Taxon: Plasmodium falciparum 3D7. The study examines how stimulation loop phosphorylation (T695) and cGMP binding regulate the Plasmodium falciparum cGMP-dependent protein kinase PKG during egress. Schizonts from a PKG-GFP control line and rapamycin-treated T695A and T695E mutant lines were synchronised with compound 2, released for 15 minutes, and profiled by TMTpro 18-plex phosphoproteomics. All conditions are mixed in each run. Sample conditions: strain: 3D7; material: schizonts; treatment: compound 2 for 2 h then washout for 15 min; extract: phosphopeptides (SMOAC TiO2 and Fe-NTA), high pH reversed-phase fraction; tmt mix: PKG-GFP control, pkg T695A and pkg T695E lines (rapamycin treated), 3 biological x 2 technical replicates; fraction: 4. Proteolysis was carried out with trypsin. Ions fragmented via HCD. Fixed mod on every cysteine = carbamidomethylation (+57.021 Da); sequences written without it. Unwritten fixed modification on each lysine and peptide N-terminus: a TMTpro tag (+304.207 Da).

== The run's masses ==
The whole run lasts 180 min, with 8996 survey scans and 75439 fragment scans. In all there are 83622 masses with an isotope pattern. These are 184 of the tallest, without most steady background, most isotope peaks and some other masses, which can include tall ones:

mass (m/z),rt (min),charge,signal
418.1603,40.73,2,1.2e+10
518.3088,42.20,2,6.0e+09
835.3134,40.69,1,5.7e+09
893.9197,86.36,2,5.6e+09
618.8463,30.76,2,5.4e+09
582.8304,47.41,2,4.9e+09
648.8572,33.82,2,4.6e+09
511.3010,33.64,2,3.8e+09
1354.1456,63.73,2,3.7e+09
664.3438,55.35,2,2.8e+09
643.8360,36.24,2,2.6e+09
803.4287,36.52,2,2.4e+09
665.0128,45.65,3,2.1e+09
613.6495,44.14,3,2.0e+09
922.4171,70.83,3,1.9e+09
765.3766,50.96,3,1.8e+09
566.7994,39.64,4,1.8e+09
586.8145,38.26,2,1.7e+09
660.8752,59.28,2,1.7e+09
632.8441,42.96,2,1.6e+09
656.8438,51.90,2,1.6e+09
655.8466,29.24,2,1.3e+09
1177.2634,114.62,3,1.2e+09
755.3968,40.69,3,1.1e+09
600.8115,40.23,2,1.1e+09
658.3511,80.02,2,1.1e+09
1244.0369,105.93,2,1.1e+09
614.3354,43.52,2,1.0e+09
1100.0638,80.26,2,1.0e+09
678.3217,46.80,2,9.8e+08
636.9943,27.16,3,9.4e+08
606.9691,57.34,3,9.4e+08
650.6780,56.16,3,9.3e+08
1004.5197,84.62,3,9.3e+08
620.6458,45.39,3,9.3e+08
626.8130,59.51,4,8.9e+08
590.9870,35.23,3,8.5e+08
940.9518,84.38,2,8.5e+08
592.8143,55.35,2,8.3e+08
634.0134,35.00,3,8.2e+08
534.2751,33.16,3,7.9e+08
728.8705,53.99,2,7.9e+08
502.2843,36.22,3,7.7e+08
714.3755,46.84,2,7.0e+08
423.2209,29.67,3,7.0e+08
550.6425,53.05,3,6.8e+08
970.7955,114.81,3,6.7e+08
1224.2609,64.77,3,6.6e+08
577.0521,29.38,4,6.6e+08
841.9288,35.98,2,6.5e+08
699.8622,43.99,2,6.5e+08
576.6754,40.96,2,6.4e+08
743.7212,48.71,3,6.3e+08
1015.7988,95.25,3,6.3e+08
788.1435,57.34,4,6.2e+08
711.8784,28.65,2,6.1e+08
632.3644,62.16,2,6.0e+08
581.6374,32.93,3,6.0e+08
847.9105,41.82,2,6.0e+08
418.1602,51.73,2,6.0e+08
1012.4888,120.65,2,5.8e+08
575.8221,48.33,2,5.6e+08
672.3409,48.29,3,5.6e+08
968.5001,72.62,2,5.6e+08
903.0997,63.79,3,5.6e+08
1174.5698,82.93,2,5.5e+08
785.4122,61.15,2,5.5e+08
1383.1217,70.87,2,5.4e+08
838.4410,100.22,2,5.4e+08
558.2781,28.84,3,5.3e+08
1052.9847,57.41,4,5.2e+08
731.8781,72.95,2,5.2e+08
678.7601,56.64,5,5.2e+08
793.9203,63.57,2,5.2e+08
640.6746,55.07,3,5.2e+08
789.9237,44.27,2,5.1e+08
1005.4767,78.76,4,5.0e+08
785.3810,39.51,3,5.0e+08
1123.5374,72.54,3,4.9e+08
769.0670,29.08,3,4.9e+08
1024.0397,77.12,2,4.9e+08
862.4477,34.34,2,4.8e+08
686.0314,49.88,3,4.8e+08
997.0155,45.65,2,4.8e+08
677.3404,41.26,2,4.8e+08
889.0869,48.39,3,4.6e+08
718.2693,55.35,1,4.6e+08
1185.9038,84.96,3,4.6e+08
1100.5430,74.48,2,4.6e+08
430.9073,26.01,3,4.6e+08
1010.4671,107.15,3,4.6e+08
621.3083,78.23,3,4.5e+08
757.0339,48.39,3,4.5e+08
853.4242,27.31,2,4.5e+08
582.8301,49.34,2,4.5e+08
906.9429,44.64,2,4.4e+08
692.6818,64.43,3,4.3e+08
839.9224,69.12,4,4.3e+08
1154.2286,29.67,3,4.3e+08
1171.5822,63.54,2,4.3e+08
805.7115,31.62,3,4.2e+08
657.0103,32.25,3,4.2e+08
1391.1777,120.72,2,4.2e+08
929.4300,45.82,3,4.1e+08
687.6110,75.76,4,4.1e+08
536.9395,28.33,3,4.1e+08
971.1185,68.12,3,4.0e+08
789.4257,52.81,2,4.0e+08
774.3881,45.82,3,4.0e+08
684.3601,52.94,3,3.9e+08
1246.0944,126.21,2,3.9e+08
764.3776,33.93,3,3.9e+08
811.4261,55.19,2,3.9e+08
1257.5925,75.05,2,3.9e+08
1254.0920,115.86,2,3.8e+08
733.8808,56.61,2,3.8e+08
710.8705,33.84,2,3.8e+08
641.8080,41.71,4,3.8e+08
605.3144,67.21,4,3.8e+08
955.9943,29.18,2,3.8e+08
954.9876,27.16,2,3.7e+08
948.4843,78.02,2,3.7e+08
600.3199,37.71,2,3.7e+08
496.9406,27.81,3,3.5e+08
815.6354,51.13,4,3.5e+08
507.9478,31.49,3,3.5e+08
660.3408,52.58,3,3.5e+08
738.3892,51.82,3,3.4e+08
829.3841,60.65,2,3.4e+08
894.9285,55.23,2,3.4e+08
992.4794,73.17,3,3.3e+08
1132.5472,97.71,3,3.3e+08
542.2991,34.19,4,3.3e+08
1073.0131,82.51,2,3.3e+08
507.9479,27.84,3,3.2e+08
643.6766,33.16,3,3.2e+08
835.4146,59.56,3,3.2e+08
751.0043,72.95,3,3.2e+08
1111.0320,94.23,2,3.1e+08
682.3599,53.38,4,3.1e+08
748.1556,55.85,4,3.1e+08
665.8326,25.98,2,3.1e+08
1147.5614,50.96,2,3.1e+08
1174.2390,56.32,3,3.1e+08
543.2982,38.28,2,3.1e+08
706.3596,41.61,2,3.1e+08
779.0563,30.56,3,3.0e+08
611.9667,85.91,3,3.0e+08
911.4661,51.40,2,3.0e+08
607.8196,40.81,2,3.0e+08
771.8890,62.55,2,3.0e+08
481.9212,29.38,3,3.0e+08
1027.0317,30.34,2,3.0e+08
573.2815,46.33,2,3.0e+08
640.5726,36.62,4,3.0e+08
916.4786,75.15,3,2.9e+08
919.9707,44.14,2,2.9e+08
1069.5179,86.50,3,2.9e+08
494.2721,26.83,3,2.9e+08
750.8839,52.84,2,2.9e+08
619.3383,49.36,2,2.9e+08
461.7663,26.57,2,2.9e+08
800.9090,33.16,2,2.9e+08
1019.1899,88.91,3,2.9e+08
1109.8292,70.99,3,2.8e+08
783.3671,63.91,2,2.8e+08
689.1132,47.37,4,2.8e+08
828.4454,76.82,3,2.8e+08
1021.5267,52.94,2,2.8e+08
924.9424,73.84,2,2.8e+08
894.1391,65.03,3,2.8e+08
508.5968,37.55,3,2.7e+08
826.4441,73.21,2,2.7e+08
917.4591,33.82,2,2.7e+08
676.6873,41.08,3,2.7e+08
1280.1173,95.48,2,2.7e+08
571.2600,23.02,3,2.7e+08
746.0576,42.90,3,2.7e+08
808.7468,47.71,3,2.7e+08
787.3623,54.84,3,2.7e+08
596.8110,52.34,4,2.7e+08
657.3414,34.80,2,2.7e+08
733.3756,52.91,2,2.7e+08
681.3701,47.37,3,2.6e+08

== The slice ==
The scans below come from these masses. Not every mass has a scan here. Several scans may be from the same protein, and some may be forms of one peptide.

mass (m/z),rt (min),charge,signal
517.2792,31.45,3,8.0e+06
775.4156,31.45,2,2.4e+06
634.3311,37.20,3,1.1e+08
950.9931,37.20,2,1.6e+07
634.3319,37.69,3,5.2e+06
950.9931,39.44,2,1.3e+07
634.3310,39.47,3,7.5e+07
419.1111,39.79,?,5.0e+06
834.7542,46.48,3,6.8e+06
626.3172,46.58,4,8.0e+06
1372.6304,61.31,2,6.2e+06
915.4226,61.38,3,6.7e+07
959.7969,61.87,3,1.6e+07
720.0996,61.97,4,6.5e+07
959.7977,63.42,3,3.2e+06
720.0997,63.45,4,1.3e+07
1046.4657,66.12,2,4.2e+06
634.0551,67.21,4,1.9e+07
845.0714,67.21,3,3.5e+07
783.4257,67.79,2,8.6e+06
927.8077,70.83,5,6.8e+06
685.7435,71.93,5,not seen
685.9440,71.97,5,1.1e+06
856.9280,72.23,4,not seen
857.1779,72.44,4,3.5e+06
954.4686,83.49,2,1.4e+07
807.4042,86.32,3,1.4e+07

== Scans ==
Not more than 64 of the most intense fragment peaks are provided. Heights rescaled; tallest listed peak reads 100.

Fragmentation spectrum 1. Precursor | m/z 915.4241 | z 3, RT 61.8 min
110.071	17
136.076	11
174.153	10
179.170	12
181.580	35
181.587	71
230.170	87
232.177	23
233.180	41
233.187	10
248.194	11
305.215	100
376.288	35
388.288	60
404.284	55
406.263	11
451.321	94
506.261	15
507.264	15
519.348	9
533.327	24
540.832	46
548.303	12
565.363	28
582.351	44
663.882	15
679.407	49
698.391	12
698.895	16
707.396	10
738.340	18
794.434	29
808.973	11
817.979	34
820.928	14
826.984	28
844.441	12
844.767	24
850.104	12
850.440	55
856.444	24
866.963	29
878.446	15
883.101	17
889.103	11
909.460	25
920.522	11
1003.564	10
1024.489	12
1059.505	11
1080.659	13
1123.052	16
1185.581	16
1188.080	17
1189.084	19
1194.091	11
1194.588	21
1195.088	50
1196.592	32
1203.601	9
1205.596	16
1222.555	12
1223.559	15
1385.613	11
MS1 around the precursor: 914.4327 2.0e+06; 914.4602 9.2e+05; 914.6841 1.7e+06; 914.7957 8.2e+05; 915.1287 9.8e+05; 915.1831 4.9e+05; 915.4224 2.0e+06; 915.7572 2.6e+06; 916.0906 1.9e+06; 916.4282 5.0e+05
Suggested sequence: VEKDT(ph)YS(ph)EDDDNNK [0.99]
Assigned peaks: 136.076 Y immonium | 305.215 tag ion | 376.288 a1+ | 404.284 b1+ | 451.321 y1+ | 533.327 b2+ | 540.832 b4++ | 565.363 y2+ | 582.351 b5-H3PO4++ | 663.882 b6-H3PO4++ | 679.407 y3+ | 794.434 y4+ | 909.460 y5+ | 1024.489 y6+ | 1080.659 b4+ | 1222.555 y8-H3PO4+ | 1223.559 y8-H3PO4+ M+1 | 1385.613 y9-H3PO4+

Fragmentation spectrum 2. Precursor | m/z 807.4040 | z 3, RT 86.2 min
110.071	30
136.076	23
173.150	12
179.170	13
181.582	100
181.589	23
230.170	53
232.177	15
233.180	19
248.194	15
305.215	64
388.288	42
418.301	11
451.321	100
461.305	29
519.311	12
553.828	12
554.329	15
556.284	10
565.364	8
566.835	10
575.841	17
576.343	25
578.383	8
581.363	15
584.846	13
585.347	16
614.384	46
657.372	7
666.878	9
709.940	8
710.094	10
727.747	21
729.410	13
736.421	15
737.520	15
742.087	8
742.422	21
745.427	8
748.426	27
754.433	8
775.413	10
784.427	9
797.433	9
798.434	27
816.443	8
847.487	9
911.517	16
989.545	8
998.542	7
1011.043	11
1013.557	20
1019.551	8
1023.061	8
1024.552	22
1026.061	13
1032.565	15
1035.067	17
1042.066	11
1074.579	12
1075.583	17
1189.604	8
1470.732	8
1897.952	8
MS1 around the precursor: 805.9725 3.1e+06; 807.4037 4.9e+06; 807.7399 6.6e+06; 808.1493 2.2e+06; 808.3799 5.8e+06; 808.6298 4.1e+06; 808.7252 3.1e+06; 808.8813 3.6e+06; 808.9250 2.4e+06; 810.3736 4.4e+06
Suggested sequence: KTT(ph)NDYLS(ph)DYK [0.75] or KT(ph)TNDYLS(ph)DYK [0.25]
The peaks do not settle the modification site.
Assigned peaks (top candidate): 136.076 Y immonium | 305.215 tag ion | 451.321 y1+ | 461.305 b3-H3PO4++ | 575.841 b5-H3PO4++ | 576.343 b5-H3PO4++ M+1 | 614.384 y2+ | 657.372 b6-H3PO4++ | 729.410 y3+ | 737.520 b1+ | 798.434 y4-H3PO4+ | 911.517 y5-H3PO4+ | 1074.579 y6-H3PO4+ | 1189.604 y7-H3PO4+

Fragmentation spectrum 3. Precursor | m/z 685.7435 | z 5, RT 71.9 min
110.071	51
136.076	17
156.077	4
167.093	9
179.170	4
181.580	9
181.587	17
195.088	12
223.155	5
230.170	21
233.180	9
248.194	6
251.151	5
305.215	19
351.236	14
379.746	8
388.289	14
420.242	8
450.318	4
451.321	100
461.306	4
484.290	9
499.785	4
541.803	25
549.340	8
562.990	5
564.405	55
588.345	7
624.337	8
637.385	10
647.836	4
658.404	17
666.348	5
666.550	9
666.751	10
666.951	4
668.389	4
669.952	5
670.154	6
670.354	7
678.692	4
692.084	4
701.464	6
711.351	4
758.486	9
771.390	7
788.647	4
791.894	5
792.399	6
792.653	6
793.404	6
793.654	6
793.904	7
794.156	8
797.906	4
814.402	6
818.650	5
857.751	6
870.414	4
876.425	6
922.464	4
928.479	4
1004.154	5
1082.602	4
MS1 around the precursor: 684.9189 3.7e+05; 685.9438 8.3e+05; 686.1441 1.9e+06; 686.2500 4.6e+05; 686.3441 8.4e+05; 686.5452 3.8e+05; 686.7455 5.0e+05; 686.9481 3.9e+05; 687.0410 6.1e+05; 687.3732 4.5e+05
Suggested sequence: DKDNGKDS(ph)DYYDEEGHIK [0.70] or DKDNGKDSDY(ph)YDEEGHIK [0.15] or something unlisted [0.15]
The peaks do not settle the modification site.
Assigned peaks (top candidate): 110.071 H immonium | 136.076 Y immonium | 167.093 int(GH-CO) | 195.088 int(GH) | 223.155 int(HI-CO) | 251.151 int(HI) | 305.215 tag ion | 351.236 y3++ | 379.746 y4++ | 420.242 b1+ | 451.321 y1+ | 484.290 b3++ | 499.785 y6-H2O++ | 564.405 y2+ | 647.836 y8++ | 701.464 y3+ | 758.486 y4+

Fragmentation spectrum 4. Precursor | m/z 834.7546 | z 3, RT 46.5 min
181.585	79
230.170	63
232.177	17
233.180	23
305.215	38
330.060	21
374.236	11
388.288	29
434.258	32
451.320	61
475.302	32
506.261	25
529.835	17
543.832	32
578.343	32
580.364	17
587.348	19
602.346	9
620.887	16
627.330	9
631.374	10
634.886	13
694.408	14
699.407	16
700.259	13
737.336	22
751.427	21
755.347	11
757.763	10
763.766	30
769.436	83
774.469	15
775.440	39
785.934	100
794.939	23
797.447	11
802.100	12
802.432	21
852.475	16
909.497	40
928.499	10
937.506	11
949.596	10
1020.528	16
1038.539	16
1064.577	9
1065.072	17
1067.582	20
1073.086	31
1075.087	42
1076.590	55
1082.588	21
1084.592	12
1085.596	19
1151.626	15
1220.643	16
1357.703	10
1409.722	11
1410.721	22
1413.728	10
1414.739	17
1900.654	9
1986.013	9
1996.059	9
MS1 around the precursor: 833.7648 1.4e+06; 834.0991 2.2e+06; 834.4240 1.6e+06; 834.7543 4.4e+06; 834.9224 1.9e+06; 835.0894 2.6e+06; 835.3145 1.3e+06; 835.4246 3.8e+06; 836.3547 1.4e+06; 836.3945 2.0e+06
Suggested sequence: EKT(ph)HS(ph)LEGTGNEK [0.99]
Assigned peaks: 305.215 tag ion | 434.258 b1+ | 451.320 y1+ | 475.302 b3-H3PO4++ | 543.832 b4-H3PO4++ | 580.364 y2+ | 627.330 b5-H3PO4++ | 694.408 y3+ | 751.427 y4+ | 802.100 precursor-H3PO4+++ | 802.432 precursor-H3PO4+++ M+1 | 852.475 y5+ | 909.497 y6+ | 949.596 b3-H3PO4+ | 1020.528 y7-H2O+ | 1038.539 y7+ | 1151.626 y8+ | 1220.643 y9-H3PO4+ | 1357.703 y10-H3PO4+

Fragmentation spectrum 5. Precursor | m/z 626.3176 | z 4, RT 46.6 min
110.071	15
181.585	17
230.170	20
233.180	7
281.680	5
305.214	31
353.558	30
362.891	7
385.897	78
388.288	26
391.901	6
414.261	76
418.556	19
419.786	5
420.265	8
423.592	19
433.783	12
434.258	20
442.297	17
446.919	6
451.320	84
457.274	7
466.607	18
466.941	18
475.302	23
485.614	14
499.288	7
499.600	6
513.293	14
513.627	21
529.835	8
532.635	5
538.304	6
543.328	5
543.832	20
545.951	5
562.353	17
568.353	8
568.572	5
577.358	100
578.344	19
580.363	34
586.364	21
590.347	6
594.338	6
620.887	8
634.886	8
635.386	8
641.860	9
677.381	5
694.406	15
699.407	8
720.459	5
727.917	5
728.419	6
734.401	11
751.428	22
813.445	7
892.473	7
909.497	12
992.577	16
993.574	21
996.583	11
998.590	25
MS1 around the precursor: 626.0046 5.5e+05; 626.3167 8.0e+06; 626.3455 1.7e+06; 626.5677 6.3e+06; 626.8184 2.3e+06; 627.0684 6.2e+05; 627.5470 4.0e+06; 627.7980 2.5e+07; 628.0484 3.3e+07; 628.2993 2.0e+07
The same neutral mass as scan 4, in a different charge state and at about the same time. Recurring here: that scan's b1+, y1+, y2+, y3+, y4+ and y6+.
Suggested sequence: EKT(ph)HS(ph)LEGTGNEK [0.98]
Assigned peaks: 110.071 H immonium | 281.680 y2-H2O++ | 305.214 tag ion | 433.783 b2++ | 434.258 b1+ | 451.320 y1+ | 475.302 b3-H3PO4++ | 543.832 b4-H3PO4++ | 562.353 y2-H2O+ | 580.363 y2+ | 677.381 y3-NH3+ | 694.406 y3+ | 734.401 y4-NH3+ | 751.428 y4+ | 892.473 y6-NH3+ | 909.497 y6+

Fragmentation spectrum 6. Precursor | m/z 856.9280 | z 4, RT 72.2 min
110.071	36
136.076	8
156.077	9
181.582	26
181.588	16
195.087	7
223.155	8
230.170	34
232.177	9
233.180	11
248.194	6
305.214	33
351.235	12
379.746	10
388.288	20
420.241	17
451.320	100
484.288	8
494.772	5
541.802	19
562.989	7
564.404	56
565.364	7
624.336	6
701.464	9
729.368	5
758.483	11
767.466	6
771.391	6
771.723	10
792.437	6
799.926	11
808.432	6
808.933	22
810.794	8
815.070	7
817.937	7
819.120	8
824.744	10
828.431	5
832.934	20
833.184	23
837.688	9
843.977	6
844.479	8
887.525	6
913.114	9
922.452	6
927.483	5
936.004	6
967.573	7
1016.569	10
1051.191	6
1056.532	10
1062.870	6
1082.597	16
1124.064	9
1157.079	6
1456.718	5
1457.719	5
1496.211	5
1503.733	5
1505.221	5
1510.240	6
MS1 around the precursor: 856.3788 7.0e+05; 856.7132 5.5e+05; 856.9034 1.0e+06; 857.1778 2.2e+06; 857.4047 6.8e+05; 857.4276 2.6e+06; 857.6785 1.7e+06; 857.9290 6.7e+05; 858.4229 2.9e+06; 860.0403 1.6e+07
Suggested sequence: DKDNGKDS(ph)DYYDEEGHIK [0.95]
Assigned peaks: 110.071 H immonium | 136.076 Y immonium | 305.214 tag ion | 351.235 y3++ | 379.746 y4++ | 420.241 b1+ | 451.320 y1+ | 484.288 b3++ | 564.404 y2+ | 701.464 y3+ | 729.368 y9++ | 758.483 y4+ | 887.525 y5+ | 967.573 b3+ | 1016.569 y6+ | 1457.719 y9+

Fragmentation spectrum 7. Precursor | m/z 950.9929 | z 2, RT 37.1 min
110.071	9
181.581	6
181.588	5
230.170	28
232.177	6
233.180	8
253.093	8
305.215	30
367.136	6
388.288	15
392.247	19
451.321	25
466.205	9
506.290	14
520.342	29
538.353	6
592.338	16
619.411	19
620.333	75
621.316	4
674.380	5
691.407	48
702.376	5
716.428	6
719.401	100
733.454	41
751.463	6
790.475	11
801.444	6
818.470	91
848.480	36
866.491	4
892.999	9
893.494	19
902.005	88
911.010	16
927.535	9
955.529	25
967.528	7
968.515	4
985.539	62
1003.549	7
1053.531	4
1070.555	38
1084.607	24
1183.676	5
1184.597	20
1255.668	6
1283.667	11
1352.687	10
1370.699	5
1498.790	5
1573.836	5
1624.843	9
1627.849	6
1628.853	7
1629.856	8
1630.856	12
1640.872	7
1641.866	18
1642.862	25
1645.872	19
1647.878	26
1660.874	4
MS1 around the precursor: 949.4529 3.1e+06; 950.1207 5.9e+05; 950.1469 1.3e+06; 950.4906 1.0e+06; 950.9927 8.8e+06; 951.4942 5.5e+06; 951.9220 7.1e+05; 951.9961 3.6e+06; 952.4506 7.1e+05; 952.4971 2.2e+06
Suggested sequence: SNNVVHDNVS(ph)K [0.99]
Assigned peaks: 110.071 H immonium | 253.093 int(HD) | 305.215 tag ion | 367.136 int(HDN) | 392.247 b1+ | 451.321 y1+ | 466.205 int(VHDN) | 506.290 b2+ | 520.342 y2-H3PO4+ | 592.338 a3+ | 619.411 y3-H3PO4+ | 620.333 b3+ | 691.407 a4+ | 702.376 b4-NH3+ | 719.401 b4+ | 733.454 y4-H3PO4+ | 790.475 a5+ | 801.444 b5-NH3+ | 818.470 b5+ | 848.480 y5-H3PO4+ | 902.005 precursor-H3PO4++ | 927.535 a6+ | 955.529 b6+ | 985.539 y6-H3PO4+ | 1053.531 b7-NH3+ | 1070.555 b7+ | 1084.607 y7-H3PO4+ | 1183.676 y8-H3PO4+ | 1184.597 b8+ | 1255.668 a9+ | 1283.667 b9+ | 1352.687 b10-H3PO4+

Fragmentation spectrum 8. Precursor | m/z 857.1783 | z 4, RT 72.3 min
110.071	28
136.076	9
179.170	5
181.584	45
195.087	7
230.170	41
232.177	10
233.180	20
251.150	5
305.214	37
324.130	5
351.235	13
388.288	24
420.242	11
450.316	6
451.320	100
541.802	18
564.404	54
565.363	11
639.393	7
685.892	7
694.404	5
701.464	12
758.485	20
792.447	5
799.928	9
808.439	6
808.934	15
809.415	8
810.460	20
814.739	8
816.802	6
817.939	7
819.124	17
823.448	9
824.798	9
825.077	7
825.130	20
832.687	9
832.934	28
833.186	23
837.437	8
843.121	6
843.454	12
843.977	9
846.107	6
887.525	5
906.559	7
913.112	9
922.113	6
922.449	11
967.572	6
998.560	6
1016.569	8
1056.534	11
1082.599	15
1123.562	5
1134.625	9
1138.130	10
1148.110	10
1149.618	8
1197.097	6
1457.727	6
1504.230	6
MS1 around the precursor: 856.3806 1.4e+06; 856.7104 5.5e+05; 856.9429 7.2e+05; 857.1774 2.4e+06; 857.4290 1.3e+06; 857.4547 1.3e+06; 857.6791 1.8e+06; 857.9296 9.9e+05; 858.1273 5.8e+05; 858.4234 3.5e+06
Against scan 6, the neutral mass is about 1.00 Da heavier. Shared peaks include that scan's y1+, y2+, y3+, y3++, y4+, y5+, y6+ and y9+.
Suggested sequence: DKDN(deam)GKDS(ph)DYYDEEGHIK [0.90]
Assigned peaks: 110.071 H immonium | 136.076 Y immonium | 305.214 tag ion | 324.130 int(EGH) | 351.235 y3++ | 420.242 b1+ | 451.320 y1+ | 541.802 b4++ | 564.404 y2+ | 701.464 y3+ | 758.485 y4+ | 832.687 precursor-H3PO4++++ | 832.934 precursor-H3PO4++++ M+1 | 833.186 precursor-H3PO4++++ M+2 | 843.977 b7++ | 887.525 y5+ | 967.572 b3+ | 998.560 y6-H2O+ | 1016.569 y6+ | 1082.599 b4+ | 1123.562 y14-H3PO4++ | 1457.727 y9+

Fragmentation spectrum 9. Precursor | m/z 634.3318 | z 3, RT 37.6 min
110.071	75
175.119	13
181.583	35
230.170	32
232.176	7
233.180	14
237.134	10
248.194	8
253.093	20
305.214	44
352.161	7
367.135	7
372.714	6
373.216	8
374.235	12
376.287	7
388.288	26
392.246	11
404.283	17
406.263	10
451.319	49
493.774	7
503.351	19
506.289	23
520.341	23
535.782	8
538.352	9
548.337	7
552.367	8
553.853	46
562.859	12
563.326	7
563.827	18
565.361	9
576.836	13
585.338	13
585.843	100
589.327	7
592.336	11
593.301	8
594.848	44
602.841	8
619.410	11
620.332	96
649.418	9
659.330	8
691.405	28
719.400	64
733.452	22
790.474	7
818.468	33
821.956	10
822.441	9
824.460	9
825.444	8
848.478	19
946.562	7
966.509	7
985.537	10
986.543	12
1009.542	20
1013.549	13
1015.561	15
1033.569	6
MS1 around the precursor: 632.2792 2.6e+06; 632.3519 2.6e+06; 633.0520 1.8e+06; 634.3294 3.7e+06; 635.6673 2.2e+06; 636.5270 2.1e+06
The same neutral mass as scan 7, at another charge. Recurring here: scan 7's b1+, b2+, b3+, b4+, b5+ and y1+.
Suggested sequence: SNNVVHDNVS(ph)K [0.99]
Assigned peaks: 110.071 H immonium | 305.214 tag ion | 352.161 int(VHD) | 367.135 int(HDN) | 392.246 b1+ | 451.319 y1+ | 506.289 b2+ | 520.341 y2-H3PO4+ | 535.782 b7++ | 592.336 a3+ | 619.410 y3-H3PO4+ | 620.332 b3+ | 691.405 a4+ | 719.400 b4+ | 733.452 y4-H3PO4+ | 790.474 a5+ | 818.468 b5+ | 848.478 y5-H3PO4+ | 985.537 y6-H3PO4+ | 986.543 y6-H3PO4+ M+1

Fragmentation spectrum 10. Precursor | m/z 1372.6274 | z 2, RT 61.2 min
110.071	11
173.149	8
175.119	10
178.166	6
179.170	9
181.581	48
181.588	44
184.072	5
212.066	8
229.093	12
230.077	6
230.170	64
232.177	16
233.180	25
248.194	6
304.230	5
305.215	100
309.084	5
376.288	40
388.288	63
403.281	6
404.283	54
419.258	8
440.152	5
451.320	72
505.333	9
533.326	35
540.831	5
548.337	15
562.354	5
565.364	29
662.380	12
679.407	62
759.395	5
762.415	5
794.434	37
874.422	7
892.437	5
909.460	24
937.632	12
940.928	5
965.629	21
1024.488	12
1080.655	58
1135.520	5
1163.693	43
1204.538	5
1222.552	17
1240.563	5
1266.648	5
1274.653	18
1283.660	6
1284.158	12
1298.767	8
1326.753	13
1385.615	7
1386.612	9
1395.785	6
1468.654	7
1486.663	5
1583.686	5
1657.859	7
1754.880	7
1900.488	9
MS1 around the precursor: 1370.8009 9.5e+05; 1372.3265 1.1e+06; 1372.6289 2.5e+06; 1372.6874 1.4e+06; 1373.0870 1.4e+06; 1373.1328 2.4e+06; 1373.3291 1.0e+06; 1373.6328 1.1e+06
The same neutral mass as scan 1, in a different charge state. Shared peaks include scan 1's b2+, b4+, y1+, y2+, y3+, y4+, y5+ and y6+.
Suggested sequence: VEKDT(ph)YS(ph)EDDDNNK [0.99]
Assigned peaks: 229.093 int(NN) | 230.077 int(DN) | 305.215 tag ion | 376.288 a1+ | 404.283 b1+ | 451.320 y1+ | 505.333 a2+ | 533.326 b2+ | 548.337 y2-NH3+ | 562.354 int(EK) | 565.364 y2+ | 662.380 y3-NH3+ | 679.407 y3+ | 794.434 y4+ | 892.437 y5-NH3+ | 909.460 y5+ | 937.632 a3+ | 965.629 b3+ | 1024.488 y6+ | 1080.655 b4+ | 1135.520 y7-H2O+ | 1163.693 b5-H3PO4+ | 1222.552 y8-H3PO4+ | 1326.753 b6-H3PO4+ | 1385.615 y9-H3PO4+ | 1386.612 y9-H3PO4+ M+1

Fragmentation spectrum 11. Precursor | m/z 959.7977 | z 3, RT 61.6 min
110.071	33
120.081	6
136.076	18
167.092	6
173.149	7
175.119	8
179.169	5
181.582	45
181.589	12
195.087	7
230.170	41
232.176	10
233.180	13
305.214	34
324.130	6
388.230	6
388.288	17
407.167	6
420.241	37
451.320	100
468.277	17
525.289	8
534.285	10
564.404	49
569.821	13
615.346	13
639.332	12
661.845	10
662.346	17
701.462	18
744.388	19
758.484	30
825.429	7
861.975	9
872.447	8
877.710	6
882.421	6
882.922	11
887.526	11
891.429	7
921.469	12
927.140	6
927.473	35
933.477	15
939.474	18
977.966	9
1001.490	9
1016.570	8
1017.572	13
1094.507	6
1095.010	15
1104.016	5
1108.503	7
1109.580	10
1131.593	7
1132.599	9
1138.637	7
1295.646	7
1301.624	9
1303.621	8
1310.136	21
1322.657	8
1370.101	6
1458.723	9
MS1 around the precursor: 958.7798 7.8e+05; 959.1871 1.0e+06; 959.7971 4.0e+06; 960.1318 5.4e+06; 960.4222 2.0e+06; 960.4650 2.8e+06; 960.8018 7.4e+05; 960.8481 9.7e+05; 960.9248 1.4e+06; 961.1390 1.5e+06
Compared with scan 6, the neutral mass is about 547.31 Da lighter. The peaks in common include that scan's b1+, y1+, y2+, y3+, y4+, y5+ and y6+.
Suggested sequence: DNGKDS(ph)DYYDEEGHIK [0.99]
Assigned peaks: 110.071 H immonium | 136.076 Y immonium | 167.092 int(GH-CO) | 195.087 int(GH) | 305.214 tag ion | 324.130 int(EGH) | 420.241 b1+ | 451.320 y1+ | 534.285 b2+ | 564.404 y2+ | 569.821 b5++ | 661.845 b7-H3PO4++ | 662.346 b7-H3PO4++ M+1 | 701.462 y3+ | 758.484 y4+ | 882.421 b10-H3PO4++ | 882.922 b10-H3PO4++ M+1 | 887.526 y5+ | 927.140 precursor-H3PO4+++ | 1016.570 y6+ | 1108.503 b14-H3PO4++ | 1131.593 y7+ | 1132.599 y7+ M+1 | 1138.637 b5+

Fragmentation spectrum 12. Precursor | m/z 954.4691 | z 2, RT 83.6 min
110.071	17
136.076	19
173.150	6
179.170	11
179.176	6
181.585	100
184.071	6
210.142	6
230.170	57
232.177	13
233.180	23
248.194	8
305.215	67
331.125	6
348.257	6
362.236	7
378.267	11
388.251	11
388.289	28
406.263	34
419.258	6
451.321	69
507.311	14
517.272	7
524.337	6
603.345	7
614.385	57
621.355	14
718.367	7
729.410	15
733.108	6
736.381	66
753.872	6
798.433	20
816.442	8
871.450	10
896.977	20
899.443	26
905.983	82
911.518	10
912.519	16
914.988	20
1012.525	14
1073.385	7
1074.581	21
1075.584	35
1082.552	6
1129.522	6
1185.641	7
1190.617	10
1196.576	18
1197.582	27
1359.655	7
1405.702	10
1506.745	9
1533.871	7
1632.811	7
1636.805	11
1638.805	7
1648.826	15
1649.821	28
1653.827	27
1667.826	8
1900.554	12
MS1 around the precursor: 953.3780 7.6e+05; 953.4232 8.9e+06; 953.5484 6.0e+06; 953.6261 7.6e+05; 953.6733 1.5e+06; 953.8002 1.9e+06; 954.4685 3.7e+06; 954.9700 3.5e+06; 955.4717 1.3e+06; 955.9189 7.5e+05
Suggested sequence: TTNDYLS(ph)DYK [0.99]
Assigned peaks: 136.076 Y immonium | 305.215 tag ion | 331.125 int(TND) | 378.267 a1+ | 406.263 b1+ | 451.321 y1+ | 507.311 b2+ | 603.345 b3-H2O+ | 614.385 y2+ | 621.355 b3+ | 718.367 b4-H2O+ | 729.410 y3+ | 736.381 b4+ | 798.433 y4-H3PO4+ | 871.450 a5+ | 899.443 b5+ | 911.518 y5-H3PO4+ | 1012.525 b6+ | 1074.581 y6-H3PO4+ | 1196.576 b8-H3PO4+

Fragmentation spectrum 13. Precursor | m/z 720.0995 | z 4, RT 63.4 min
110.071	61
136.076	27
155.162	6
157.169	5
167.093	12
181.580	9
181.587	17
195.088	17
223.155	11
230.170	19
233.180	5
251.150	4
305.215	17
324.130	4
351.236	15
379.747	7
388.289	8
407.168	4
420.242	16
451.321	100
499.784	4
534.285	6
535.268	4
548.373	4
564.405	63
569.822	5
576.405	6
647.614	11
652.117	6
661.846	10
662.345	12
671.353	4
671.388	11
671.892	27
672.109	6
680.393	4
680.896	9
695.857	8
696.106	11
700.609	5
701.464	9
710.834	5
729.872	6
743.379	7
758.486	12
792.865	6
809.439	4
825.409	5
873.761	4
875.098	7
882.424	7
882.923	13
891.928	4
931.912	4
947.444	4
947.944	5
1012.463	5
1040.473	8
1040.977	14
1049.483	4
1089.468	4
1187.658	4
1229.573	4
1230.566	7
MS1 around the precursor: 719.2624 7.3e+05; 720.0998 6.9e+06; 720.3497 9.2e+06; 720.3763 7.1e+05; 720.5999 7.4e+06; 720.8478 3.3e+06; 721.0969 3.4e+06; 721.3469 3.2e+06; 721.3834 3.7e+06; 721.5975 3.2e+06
Same neutral mass as scan 11, in a different charge state, but 2 min later. Shared peaks include scan 11's b1+, b2+, b5++, y1+, y2+, y3+ and y4+.
Suggested sequence: DNGKDS(ph)DYYDEEGHIK [0.99]
Assigned peaks: 110.071 H immonium | 136.076 Y immonium | 167.093 int(GH-CO) | 195.088 int(GH) | 223.155 int(HI-CO) | 251.150 int(HI) | 305.215 tag ion | 324.130 int(EGH) | 351.236 y3++ | 379.747 y4++ | 420.242 b1+ | 451.321 y1+ | 499.784 y6-H2O++ | 534.285 b2+ | 564.405 y2+ | 569.822 b5++ | 661.846 b7-H3PO4++ | 662.345 b7-H3PO4++ M+1 | 701.464 y3+ | 710.834 b7++ | 743.379 b8-H3PO4++ | 758.486 y4+ | 882.424 b10-H3PO4++ | 882.923 b10-H3PO4++ M+1 | 1229.573 y15++

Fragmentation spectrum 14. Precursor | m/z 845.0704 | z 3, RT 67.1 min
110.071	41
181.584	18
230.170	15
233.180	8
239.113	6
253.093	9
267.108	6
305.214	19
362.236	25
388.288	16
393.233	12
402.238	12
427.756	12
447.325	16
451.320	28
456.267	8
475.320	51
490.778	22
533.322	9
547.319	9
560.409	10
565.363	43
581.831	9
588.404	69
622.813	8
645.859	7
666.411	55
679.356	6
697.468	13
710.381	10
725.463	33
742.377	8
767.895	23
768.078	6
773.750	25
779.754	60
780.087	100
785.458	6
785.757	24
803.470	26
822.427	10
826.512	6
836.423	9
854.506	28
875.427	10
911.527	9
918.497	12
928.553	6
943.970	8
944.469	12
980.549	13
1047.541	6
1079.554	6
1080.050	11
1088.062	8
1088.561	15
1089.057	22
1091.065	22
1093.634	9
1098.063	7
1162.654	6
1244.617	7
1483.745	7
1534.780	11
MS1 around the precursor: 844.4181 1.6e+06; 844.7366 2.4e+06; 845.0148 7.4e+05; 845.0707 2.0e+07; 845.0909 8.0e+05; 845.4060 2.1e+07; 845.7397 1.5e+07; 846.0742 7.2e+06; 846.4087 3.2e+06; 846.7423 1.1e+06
Suggested sequence: GLLHEGS(ph)LS(ph)QEDHTNK [0.99]
Assigned peaks: 110.071 H immonium | 239.113 int(HT) | 253.093 int(DH) | 267.108 int(HE) | 305.214 tag ion | 362.236 b1+ | 393.233 y4-H2O++ | 402.238 y4++ | 427.756 b5++ | 447.325 a2+ | 451.320 y1+ | 456.267 b6++ | 475.320 b2+ | 490.778 b7-H3PO4++ | 547.319 b8-H3PO4++ | 560.409 a3+ | 565.363 y2+ | 588.404 b3+ | 622.813 y8-H3PO4++ | 666.411 y3+ | 679.356 y9-H3PO4++ | 697.468 a4+ | 725.463 b4+ | 785.458 y4-H2O+ | 803.470 y4+ | 826.512 a5+ | 854.506 b5+ | 911.527 b6+ | 918.497 y5+ | 980.549 b7-H3PO4+ | 1047.541 y6+ | 1093.634 b8-H3PO4+ | 1244.617 y8-H3PO4+

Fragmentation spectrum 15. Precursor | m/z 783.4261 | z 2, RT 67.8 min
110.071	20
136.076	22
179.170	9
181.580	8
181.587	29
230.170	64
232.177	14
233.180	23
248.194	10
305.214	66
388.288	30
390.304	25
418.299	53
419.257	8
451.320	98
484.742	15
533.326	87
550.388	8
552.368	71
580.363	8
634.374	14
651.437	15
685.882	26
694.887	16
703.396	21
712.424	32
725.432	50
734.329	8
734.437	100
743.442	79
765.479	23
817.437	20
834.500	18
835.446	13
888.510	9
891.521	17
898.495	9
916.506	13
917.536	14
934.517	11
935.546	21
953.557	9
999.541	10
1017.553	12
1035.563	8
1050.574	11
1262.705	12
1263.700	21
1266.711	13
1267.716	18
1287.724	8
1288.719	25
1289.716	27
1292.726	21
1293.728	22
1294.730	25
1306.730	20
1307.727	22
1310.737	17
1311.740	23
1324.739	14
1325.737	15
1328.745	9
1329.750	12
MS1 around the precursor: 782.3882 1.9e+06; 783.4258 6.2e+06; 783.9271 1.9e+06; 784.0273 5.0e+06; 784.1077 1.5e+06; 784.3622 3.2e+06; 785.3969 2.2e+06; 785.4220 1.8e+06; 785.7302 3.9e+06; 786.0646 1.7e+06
Suggested sequence: LDTS(ph)NVTK [0.99]
Assigned peaks: 305.214 tag ion | 390.304 a1+ | 418.299 b1+ | 451.320 y1+ | 533.326 b2+ | 552.368 y2+ | 634.374 b3+ | 651.437 y3+ | 703.396 b4-H3PO4+ | 734.437 precursor-H3PO4++ | 765.479 y4+ | 817.437 b5-H3PO4+ | 834.500 y5-H3PO4+ | 916.506 b6-H3PO4+ | 935.546 y6-H3PO4+ | 1017.553 b7-H3PO4+ | 1050.574 y7-H3PO4+

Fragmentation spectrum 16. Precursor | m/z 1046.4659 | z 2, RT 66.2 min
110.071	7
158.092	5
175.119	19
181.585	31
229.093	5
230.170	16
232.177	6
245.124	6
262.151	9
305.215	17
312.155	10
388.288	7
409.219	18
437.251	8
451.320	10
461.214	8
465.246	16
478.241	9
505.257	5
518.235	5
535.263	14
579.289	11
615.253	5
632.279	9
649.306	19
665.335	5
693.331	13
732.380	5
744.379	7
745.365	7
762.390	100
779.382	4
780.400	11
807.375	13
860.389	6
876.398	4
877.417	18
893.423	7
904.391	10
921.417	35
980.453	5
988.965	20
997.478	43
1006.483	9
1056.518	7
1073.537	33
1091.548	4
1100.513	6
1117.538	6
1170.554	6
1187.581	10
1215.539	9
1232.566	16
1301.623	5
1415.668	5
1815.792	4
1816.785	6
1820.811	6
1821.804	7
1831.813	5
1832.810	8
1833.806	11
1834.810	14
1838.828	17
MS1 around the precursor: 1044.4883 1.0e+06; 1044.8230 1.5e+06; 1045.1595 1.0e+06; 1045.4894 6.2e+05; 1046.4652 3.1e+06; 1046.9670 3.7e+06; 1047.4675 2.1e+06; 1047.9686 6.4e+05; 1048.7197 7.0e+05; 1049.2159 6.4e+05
Suggested sequence: CNNNNPVDINGS(ph)FSR [0.99]
Assigned peaks: 158.092 y1-NH3+ | 175.119 y1+ | 229.093 int(NN) | 245.124 y2-NH3+ | 262.151 y2+ | 305.215 tag ion | 312.155 int(PVD) | 409.219 y3+ | 437.251 a1+ | 465.246 b1+ | 478.241 y4-H3PO4+ | 535.263 y5-H3PO4+ | 579.289 b2+ | 649.306 y6-H3PO4+ | 665.335 a3+ | 693.331 b3+ | 762.390 y7-H3PO4+ | 779.382 a4+ | 807.375 b4+ | 877.417 y8-H3PO4+ | 893.423 a5+ | 904.391 b5-NH3+ | 921.417 b5+ | 997.478 precursor-H3PO4++ | 1073.537 y10-H3PO4+ | 1100.513 b7-NH3+ | 1117.538 b7+ | 1187.581 y11-H3PO4+ | 1215.539 b8-NH3+ | 1232.566 b8+ | 1301.623 y12-H3PO4+ | 1415.668 y13-H3PO4+

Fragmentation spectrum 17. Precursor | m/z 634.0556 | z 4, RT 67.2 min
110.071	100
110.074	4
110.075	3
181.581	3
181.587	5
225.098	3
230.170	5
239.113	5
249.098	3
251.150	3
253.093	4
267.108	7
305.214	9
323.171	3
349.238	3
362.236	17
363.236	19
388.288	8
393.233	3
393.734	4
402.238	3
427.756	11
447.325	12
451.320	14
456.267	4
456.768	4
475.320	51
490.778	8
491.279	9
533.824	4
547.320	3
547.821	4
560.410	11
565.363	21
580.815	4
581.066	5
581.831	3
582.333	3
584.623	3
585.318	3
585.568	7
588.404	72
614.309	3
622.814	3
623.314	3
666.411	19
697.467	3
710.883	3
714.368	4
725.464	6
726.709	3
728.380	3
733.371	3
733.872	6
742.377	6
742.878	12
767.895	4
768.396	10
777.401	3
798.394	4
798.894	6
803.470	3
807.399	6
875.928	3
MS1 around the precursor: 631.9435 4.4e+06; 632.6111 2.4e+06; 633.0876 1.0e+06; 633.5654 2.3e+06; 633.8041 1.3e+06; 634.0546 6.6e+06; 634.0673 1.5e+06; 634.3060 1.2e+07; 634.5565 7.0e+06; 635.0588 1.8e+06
The same neutral mass as scan 14, in a different charge state and at about the same time. Shared peaks include scan 14's b4+, b5++, b6++, y1+, y2+, y3+, y4+ and y4++.
Suggested sequence: GLLHEGS(ph)LS(ph)QEDHTNK [0.99]
Assigned peaks: 110.071 H immonium | 225.098 int(DH-CO) | 239.113 int(HT) | 249.098 int(HE-H2O) | 251.150 int(LH) | 253.093 int(DH) | 267.108 int(HE) | 305.214 tag ion | 362.236 b1+ | 363.236 b4++ | 393.233 y4-H2O++ | 402.238 y4++ | 427.756 b5++ | 447.325 a2+ | 451.320 y1+ | 456.267 b6++ | 475.320 b2+ | 490.778 b7-H3PO4++ | 491.279 b7-H3PO4++ M+1 | 547.320 b8-H3PO4++ | 560.410 a3+ | 565.363 y2+ | 588.404 b3+ | 622.814 y8-H3PO4++ | 623.314 y8-H3PO4++ M+1 | 666.411 y3+ | 697.467 a4+ | 725.464 b4+ | 803.470 y4+

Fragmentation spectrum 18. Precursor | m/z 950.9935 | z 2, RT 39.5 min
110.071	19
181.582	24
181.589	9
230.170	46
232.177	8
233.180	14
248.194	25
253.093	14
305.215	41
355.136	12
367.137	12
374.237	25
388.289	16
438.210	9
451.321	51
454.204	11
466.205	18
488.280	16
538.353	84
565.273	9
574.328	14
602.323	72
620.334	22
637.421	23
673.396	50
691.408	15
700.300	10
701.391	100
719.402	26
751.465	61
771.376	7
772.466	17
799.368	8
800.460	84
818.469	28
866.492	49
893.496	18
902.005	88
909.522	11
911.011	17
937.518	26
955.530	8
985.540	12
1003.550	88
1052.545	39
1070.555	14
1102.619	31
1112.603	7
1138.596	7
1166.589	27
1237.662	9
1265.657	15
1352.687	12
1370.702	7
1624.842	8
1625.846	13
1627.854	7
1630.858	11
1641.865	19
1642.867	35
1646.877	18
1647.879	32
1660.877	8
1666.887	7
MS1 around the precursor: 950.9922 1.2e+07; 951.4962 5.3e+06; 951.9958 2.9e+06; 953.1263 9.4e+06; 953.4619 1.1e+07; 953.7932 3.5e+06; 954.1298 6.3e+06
Suggested sequence: S(ph)NNVVHDNVSK [0.99]
Assigned peaks: 110.071 H immonium | 253.093 int(HD) | 305.215 tag ion | 367.137 int(HDN) | 451.321 y1+ | 466.205 int(VHDN) | 488.280 b2-H3PO4+ | 538.353 y2+ | 602.323 b3-H3PO4+ | 637.421 y3+ | 700.300 b3+ | 701.391 b4-H3PO4+ | 751.465 y4+ | 771.376 a4+ | 799.368 b4+ | 800.460 b5-H3PO4+ | 866.492 y5+ | 902.005 precursor-H3PO4++ | 937.518 b6-H3PO4+ | 985.540 y6-H2O+ | 1003.550 y6+ | 1052.545 b7-H3PO4+ | 1102.619 y7+ | 1166.589 b8-H3PO4+ | 1265.657 b9-H3PO4+ | 1352.687 b10-H3PO4+

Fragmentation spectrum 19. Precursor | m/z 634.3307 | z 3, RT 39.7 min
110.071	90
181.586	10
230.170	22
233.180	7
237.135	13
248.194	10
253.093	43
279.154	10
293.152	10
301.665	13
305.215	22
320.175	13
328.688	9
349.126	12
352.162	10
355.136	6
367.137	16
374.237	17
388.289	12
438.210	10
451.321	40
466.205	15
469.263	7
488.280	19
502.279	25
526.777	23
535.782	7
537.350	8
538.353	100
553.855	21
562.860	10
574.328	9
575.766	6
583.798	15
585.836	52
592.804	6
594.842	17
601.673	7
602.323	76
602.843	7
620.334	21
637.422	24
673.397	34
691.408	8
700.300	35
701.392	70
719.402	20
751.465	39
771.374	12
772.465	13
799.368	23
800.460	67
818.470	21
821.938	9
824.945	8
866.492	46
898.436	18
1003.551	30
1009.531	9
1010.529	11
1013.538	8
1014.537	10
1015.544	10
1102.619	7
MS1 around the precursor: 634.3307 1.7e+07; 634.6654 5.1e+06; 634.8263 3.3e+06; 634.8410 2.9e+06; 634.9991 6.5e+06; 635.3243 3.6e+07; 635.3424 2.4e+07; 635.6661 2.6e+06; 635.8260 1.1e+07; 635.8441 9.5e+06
The same neutral mass as scan 18, at another charge and at about the same time. Shared peaks include scan 18's b4+, y1+, y2+, y3+, y4+, y5+, y6+ and y7+.
Suggested sequence: S(ph)NNVVHDNVSK [0.99]
Assigned peaks: 110.071 H immonium | 237.135 int(VH) | 253.093 int(HD) | 305.215 tag ion | 352.162 int(VHD) | 367.137 int(HDN) | 451.321 y1+ | 466.205 int(VHDN) | 469.263 b6-H3PO4++ | 488.280 b2-H3PO4+ | 502.279 y6++ | 526.777 b7-H3PO4++ | 538.353 y2+ | 575.766 b7++ | 583.798 b8-H3PO4++ | 601.673 precursor-H3PO4+++ | 602.323 b3-H3PO4+ | 637.422 y3+ | 700.300 b3+ | 701.392 b4-H3PO4+ | 751.465 y4+ | 771.374 a4+ | 799.368 b4+ | 800.460 b5-H3PO4+ | 866.492 y5+ | 898.436 b5+ | 1003.551 y6+ | 1102.619 y7+

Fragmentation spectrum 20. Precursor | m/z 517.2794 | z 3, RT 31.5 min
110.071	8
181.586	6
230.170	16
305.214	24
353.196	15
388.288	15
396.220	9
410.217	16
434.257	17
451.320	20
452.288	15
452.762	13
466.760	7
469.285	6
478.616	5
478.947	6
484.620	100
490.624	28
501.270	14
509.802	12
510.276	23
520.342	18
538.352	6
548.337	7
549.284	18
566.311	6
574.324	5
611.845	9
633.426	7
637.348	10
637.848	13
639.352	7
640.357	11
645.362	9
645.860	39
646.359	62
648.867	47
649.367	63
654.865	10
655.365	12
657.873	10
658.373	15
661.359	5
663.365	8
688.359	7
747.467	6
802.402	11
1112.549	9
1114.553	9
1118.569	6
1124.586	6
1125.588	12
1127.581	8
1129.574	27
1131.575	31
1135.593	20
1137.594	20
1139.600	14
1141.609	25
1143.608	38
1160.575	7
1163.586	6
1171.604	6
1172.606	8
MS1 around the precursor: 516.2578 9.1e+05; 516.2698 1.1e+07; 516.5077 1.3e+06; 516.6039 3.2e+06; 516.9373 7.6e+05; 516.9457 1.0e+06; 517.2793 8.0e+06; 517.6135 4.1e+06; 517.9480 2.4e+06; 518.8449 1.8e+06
Suggested sequence: EDRNIS(ph)K [0.99]
Assigned peaks: 305.214 tag ion | 353.196 b3++ | 410.217 b4++ | 434.257 b1+ | 451.320 y1+ | 452.288 y5-H3PO4++ | 466.760 b5++ | 484.620 precursor-H3PO4+++ | 509.802 y6-H3PO4++ | 520.342 y2-H3PO4+ | 549.284 b2+ | 633.426 y3-H3PO4+ | 688.359 b3-NH3+ | 747.467 y4-H3PO4+ | 802.402 b4-NH3+

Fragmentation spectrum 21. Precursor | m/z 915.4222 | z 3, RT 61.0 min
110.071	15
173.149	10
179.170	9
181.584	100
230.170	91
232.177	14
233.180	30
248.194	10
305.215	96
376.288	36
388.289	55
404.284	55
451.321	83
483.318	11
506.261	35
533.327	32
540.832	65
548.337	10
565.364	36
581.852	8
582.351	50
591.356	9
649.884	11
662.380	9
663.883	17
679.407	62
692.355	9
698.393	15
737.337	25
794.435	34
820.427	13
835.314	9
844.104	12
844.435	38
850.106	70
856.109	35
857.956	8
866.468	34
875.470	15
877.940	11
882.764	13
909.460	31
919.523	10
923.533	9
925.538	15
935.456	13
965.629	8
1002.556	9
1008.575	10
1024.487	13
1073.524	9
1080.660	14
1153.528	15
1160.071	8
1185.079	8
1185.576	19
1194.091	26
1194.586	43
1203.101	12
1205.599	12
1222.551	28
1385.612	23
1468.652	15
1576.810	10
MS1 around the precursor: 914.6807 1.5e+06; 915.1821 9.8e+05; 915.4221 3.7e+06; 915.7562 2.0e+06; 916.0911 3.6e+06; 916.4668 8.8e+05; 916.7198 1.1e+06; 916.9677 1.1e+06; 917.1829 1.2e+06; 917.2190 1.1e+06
The same neutral mass as scan 10, in a different charge state and at about the same time. Recurring here: that scan's b3+, b4+, y1+, y2+, y3+, y4+, y5+ and y6+.
Suggested sequence: VEKDT(ph)YS(ph)EDDDNNK [0.98]
Assigned peaks: 305.215 tag ion | 376.288 a1+ | 404.284 b1+ | 451.321 y1+ | 483.318 b3++ | 533.327 b2+ | 540.832 b4++ | 548.337 y2-NH3+ | 565.364 y2+ | 582.351 b5-H3PO4++ | 662.380 y3-NH3+ | 663.883 b6-H3PO4++ | 679.407 y3+ | 794.435 y4+ | 882.764 precursor-H3PO4+++ | 909.460 y5+ | 965.629 b3+ | 1024.487 y6+ | 1080.660 b4+ | 1153.528 y7+ | 1222.551 y8-H3PO4+ | 1385.612 y9-H3PO4+

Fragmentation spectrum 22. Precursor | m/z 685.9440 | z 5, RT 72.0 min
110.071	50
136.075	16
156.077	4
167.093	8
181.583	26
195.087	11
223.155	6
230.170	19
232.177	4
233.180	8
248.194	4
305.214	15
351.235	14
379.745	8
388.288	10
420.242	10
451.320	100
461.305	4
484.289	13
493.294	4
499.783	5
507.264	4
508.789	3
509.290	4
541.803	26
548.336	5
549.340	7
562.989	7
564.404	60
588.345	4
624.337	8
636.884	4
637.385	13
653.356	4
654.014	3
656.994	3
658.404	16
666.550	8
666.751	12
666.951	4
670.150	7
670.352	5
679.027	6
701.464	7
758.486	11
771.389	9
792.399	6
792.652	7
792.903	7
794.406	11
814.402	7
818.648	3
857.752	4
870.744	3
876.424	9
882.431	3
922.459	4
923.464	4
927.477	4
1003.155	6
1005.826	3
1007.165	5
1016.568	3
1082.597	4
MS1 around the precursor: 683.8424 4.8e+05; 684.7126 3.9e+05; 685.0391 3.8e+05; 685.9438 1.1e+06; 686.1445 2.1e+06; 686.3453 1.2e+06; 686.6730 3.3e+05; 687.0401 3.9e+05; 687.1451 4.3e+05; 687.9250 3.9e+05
The same neutral mass as scan 8, at another charge and at about the same time. Shared peaks include scan 8's b4+, b4++, y1+, y2+, y3+, y3++, y4+ and y6+.
Suggested sequence: DKDN(deam)GKDS(ph)DYYDEEGHIK [0.85] or something unlisted [0.15]
Assigned peaks: 110.071 H immonium | 136.075 Y immonium | 167.093 int(GH-CO) | 195.087 int(GH) | 305.214 tag ion | 351.235 y3++ | 379.745 y4++ | 420.242 b1+ | 451.320 y1+ | 484.289 b3++ | 499.783 y6-H2O++ | 508.789 y6++ | 509.290 y6++ M+1 | 541.803 b4++ | 548.336 int(KD) | 562.989 b7+++ | 564.404 y2+ | 656.994 b9+++ | 701.464 y3+ | 758.486 y4+ | 927.477 b8++ | 1016.568 y6+ | 1082.597 b4+

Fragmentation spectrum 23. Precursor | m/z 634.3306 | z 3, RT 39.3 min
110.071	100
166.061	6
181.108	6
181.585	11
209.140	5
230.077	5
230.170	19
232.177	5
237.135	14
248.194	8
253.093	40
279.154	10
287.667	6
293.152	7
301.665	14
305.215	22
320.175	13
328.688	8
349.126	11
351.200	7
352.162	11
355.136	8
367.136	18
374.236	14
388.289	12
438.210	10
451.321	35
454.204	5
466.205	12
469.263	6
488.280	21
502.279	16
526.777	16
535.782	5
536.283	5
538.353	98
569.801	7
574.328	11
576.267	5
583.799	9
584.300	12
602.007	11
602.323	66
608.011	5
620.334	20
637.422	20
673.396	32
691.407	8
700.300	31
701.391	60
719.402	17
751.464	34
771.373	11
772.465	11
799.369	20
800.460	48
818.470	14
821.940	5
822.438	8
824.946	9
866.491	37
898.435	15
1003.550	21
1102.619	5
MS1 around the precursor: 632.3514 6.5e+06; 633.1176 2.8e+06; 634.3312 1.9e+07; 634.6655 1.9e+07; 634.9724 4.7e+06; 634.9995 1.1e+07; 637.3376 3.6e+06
The same precursor as scan 19 and at about the same time. Shared peaks include that scan's y1+, y2+, y3+, y4+, y5+, y6+, y6++ and y7+.
Suggested sequence: S(ph)NNVVHDNVSK [0.99]
Assigned peaks: 110.071 H immonium | 209.140 int(VH-CO) | 230.077 int(DN) | 237.135 int(VH) | 253.093 int(HD) | 305.215 tag ion | 352.162 int(VHD) | 367.136 int(HDN) | 451.321 y1+ | 466.205 int(VHDN) | 469.263 b6-H3PO4++ | 488.280 b2-H3PO4+ | 502.279 y6++ | 526.777 b7-H3PO4++ | 538.353 y2+ | 583.799 b8-H3PO4++ | 584.300 b8-H3PO4++ M+1 | 602.323 b3-H3PO4+ | 637.422 y3+ | 700.300 b3+ | 701.391 b4-H3PO4+ | 751.464 y4+ | 771.373 a4+ | 799.369 b4+ | 800.460 b5-H3PO4+ | 866.491 y5+ | 898.435 b5+ | 1003.550 y6+ | 1102.619 y7+

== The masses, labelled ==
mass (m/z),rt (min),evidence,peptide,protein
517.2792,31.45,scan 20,EDRNIS(ph)K,"Histone deacetylase complex subunit SAP18, putative (Q8IBX6)"
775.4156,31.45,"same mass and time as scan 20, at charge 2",EDRNIS(ph)K,"Histone deacetylase complex subunit SAP18, putative (Q8IBX6)"
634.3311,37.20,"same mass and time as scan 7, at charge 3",SNNVVHDNVS(ph)K,"Histone deacetylase complex subunit SAP18, putative (Q8IBX6)"
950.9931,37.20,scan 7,SNNVVHDNVS(ph)K,"Histone deacetylase complex subunit SAP18, putative (Q8IBX6)"
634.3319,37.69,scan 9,SNNVVHDNVS(ph)K,"Histone deacetylase complex subunit SAP18, putative (Q8IBX6)"
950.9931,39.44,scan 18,S(ph)NNVVHDNVSK,"Histone deacetylase complex subunit SAP18, putative (Q8IBX6)"
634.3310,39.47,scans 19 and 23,S(ph)NNVVHDNVSK,"Histone deacetylase complex subunit SAP18, putative (Q8IBX6)"
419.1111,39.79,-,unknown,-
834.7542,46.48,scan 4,EKT(ph)HS(ph)LEGTGNEK,"Histone deacetylase complex subunit SAP18, putative (Q8IBX6)"
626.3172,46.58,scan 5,EKT(ph)HS(ph)LEGTGNEK,"Histone deacetylase complex subunit SAP18, putative (Q8IBX6)"
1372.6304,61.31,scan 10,VEKDT(ph)YS(ph)EDDDNNK,"Histone deacetylase complex subunit SAP18, putative (Q8IBX6)"
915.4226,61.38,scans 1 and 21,VEKDT(ph)YS(ph)EDDDNNK,"Histone deacetylase complex subunit SAP18, putative (Q8IBX6)"
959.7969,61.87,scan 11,DNGKDS(ph)DYYDEEGHIK,"Histone deacetylase complex subunit SAP18, putative (Q8IBX6)"
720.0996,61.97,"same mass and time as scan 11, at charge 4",DNGKDS(ph)DYYDEEGHIK,"Histone deacetylase complex subunit SAP18, putative (Q8IBX6)"
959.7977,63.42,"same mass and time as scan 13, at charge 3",DNGKDS(ph)DYYDEEGHIK,"Histone deacetylase complex subunit SAP18, putative (Q8IBX6)"
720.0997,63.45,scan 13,DNGKDS(ph)DYYDEEGHIK,"Histone deacetylase complex subunit SAP18, putative (Q8IBX6)"
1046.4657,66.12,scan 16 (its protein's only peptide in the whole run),CNNNNPVDINGS(ph)FSR,Uncharacterized protein (Q8IC14) (rests on one peptide)
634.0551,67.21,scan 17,GLLHEGS(ph)LS(ph)QEDHTNK,Uncharacterized protein (Q8IHX8)
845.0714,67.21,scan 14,GLLHEGS(ph)LS(ph)QEDHTNK,Uncharacterized protein (Q8IHX8)
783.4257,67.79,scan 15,LDTS(ph)NVTK,Uncharacterized protein (Q8IHX8)
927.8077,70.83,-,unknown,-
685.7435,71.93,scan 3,DKDNGKDS(ph)DYYDEEGHIK (site uncertain),"Histone deacetylase complex subunit SAP18, putative (Q8IBX6)"
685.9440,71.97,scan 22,DKDN(deam)GKDS(ph)DYYDEEGHIK,"Histone deacetylase complex subunit SAP18, putative (Q8IBX6)"
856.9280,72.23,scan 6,DKDNGKDS(ph)DYYDEEGHIK,"Histone deacetylase complex subunit SAP18, putative (Q8IBX6)"
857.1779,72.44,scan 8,DKDN(deam)GKDS(ph)DYYDEEGHIK,"Histone deacetylase complex subunit SAP18, putative (Q8IBX6)"
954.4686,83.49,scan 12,TTNDYLS(ph)DYK,Uncharacterized protein (Q8IHX8)
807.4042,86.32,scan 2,KTT(ph)NDYLS(ph)DYK (site uncertain),Uncharacterized protein (Q8IHX8)

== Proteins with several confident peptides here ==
- Scans 1, 3, 4, 5, 6, 7, 8, 9, 10, 11, 13, 18, 19, 20, 21, 22 and 23: 6 peptides of Histone deacetylase complex subunit SAP18, putative (PF3D7_0711400, Q8IBX6). These scans cover residues 56-80, 223-229, 333-350 and 388-400 of its 728 residues.
- Scans 2, 12, 14, 15 and 17: 4 peptides of Uncharacterized protein (PF3D7_1138700, Q8IHX8). These scans cover residues 1412-1427, 1453-1463 and 1588-1595 of its 1870 residues.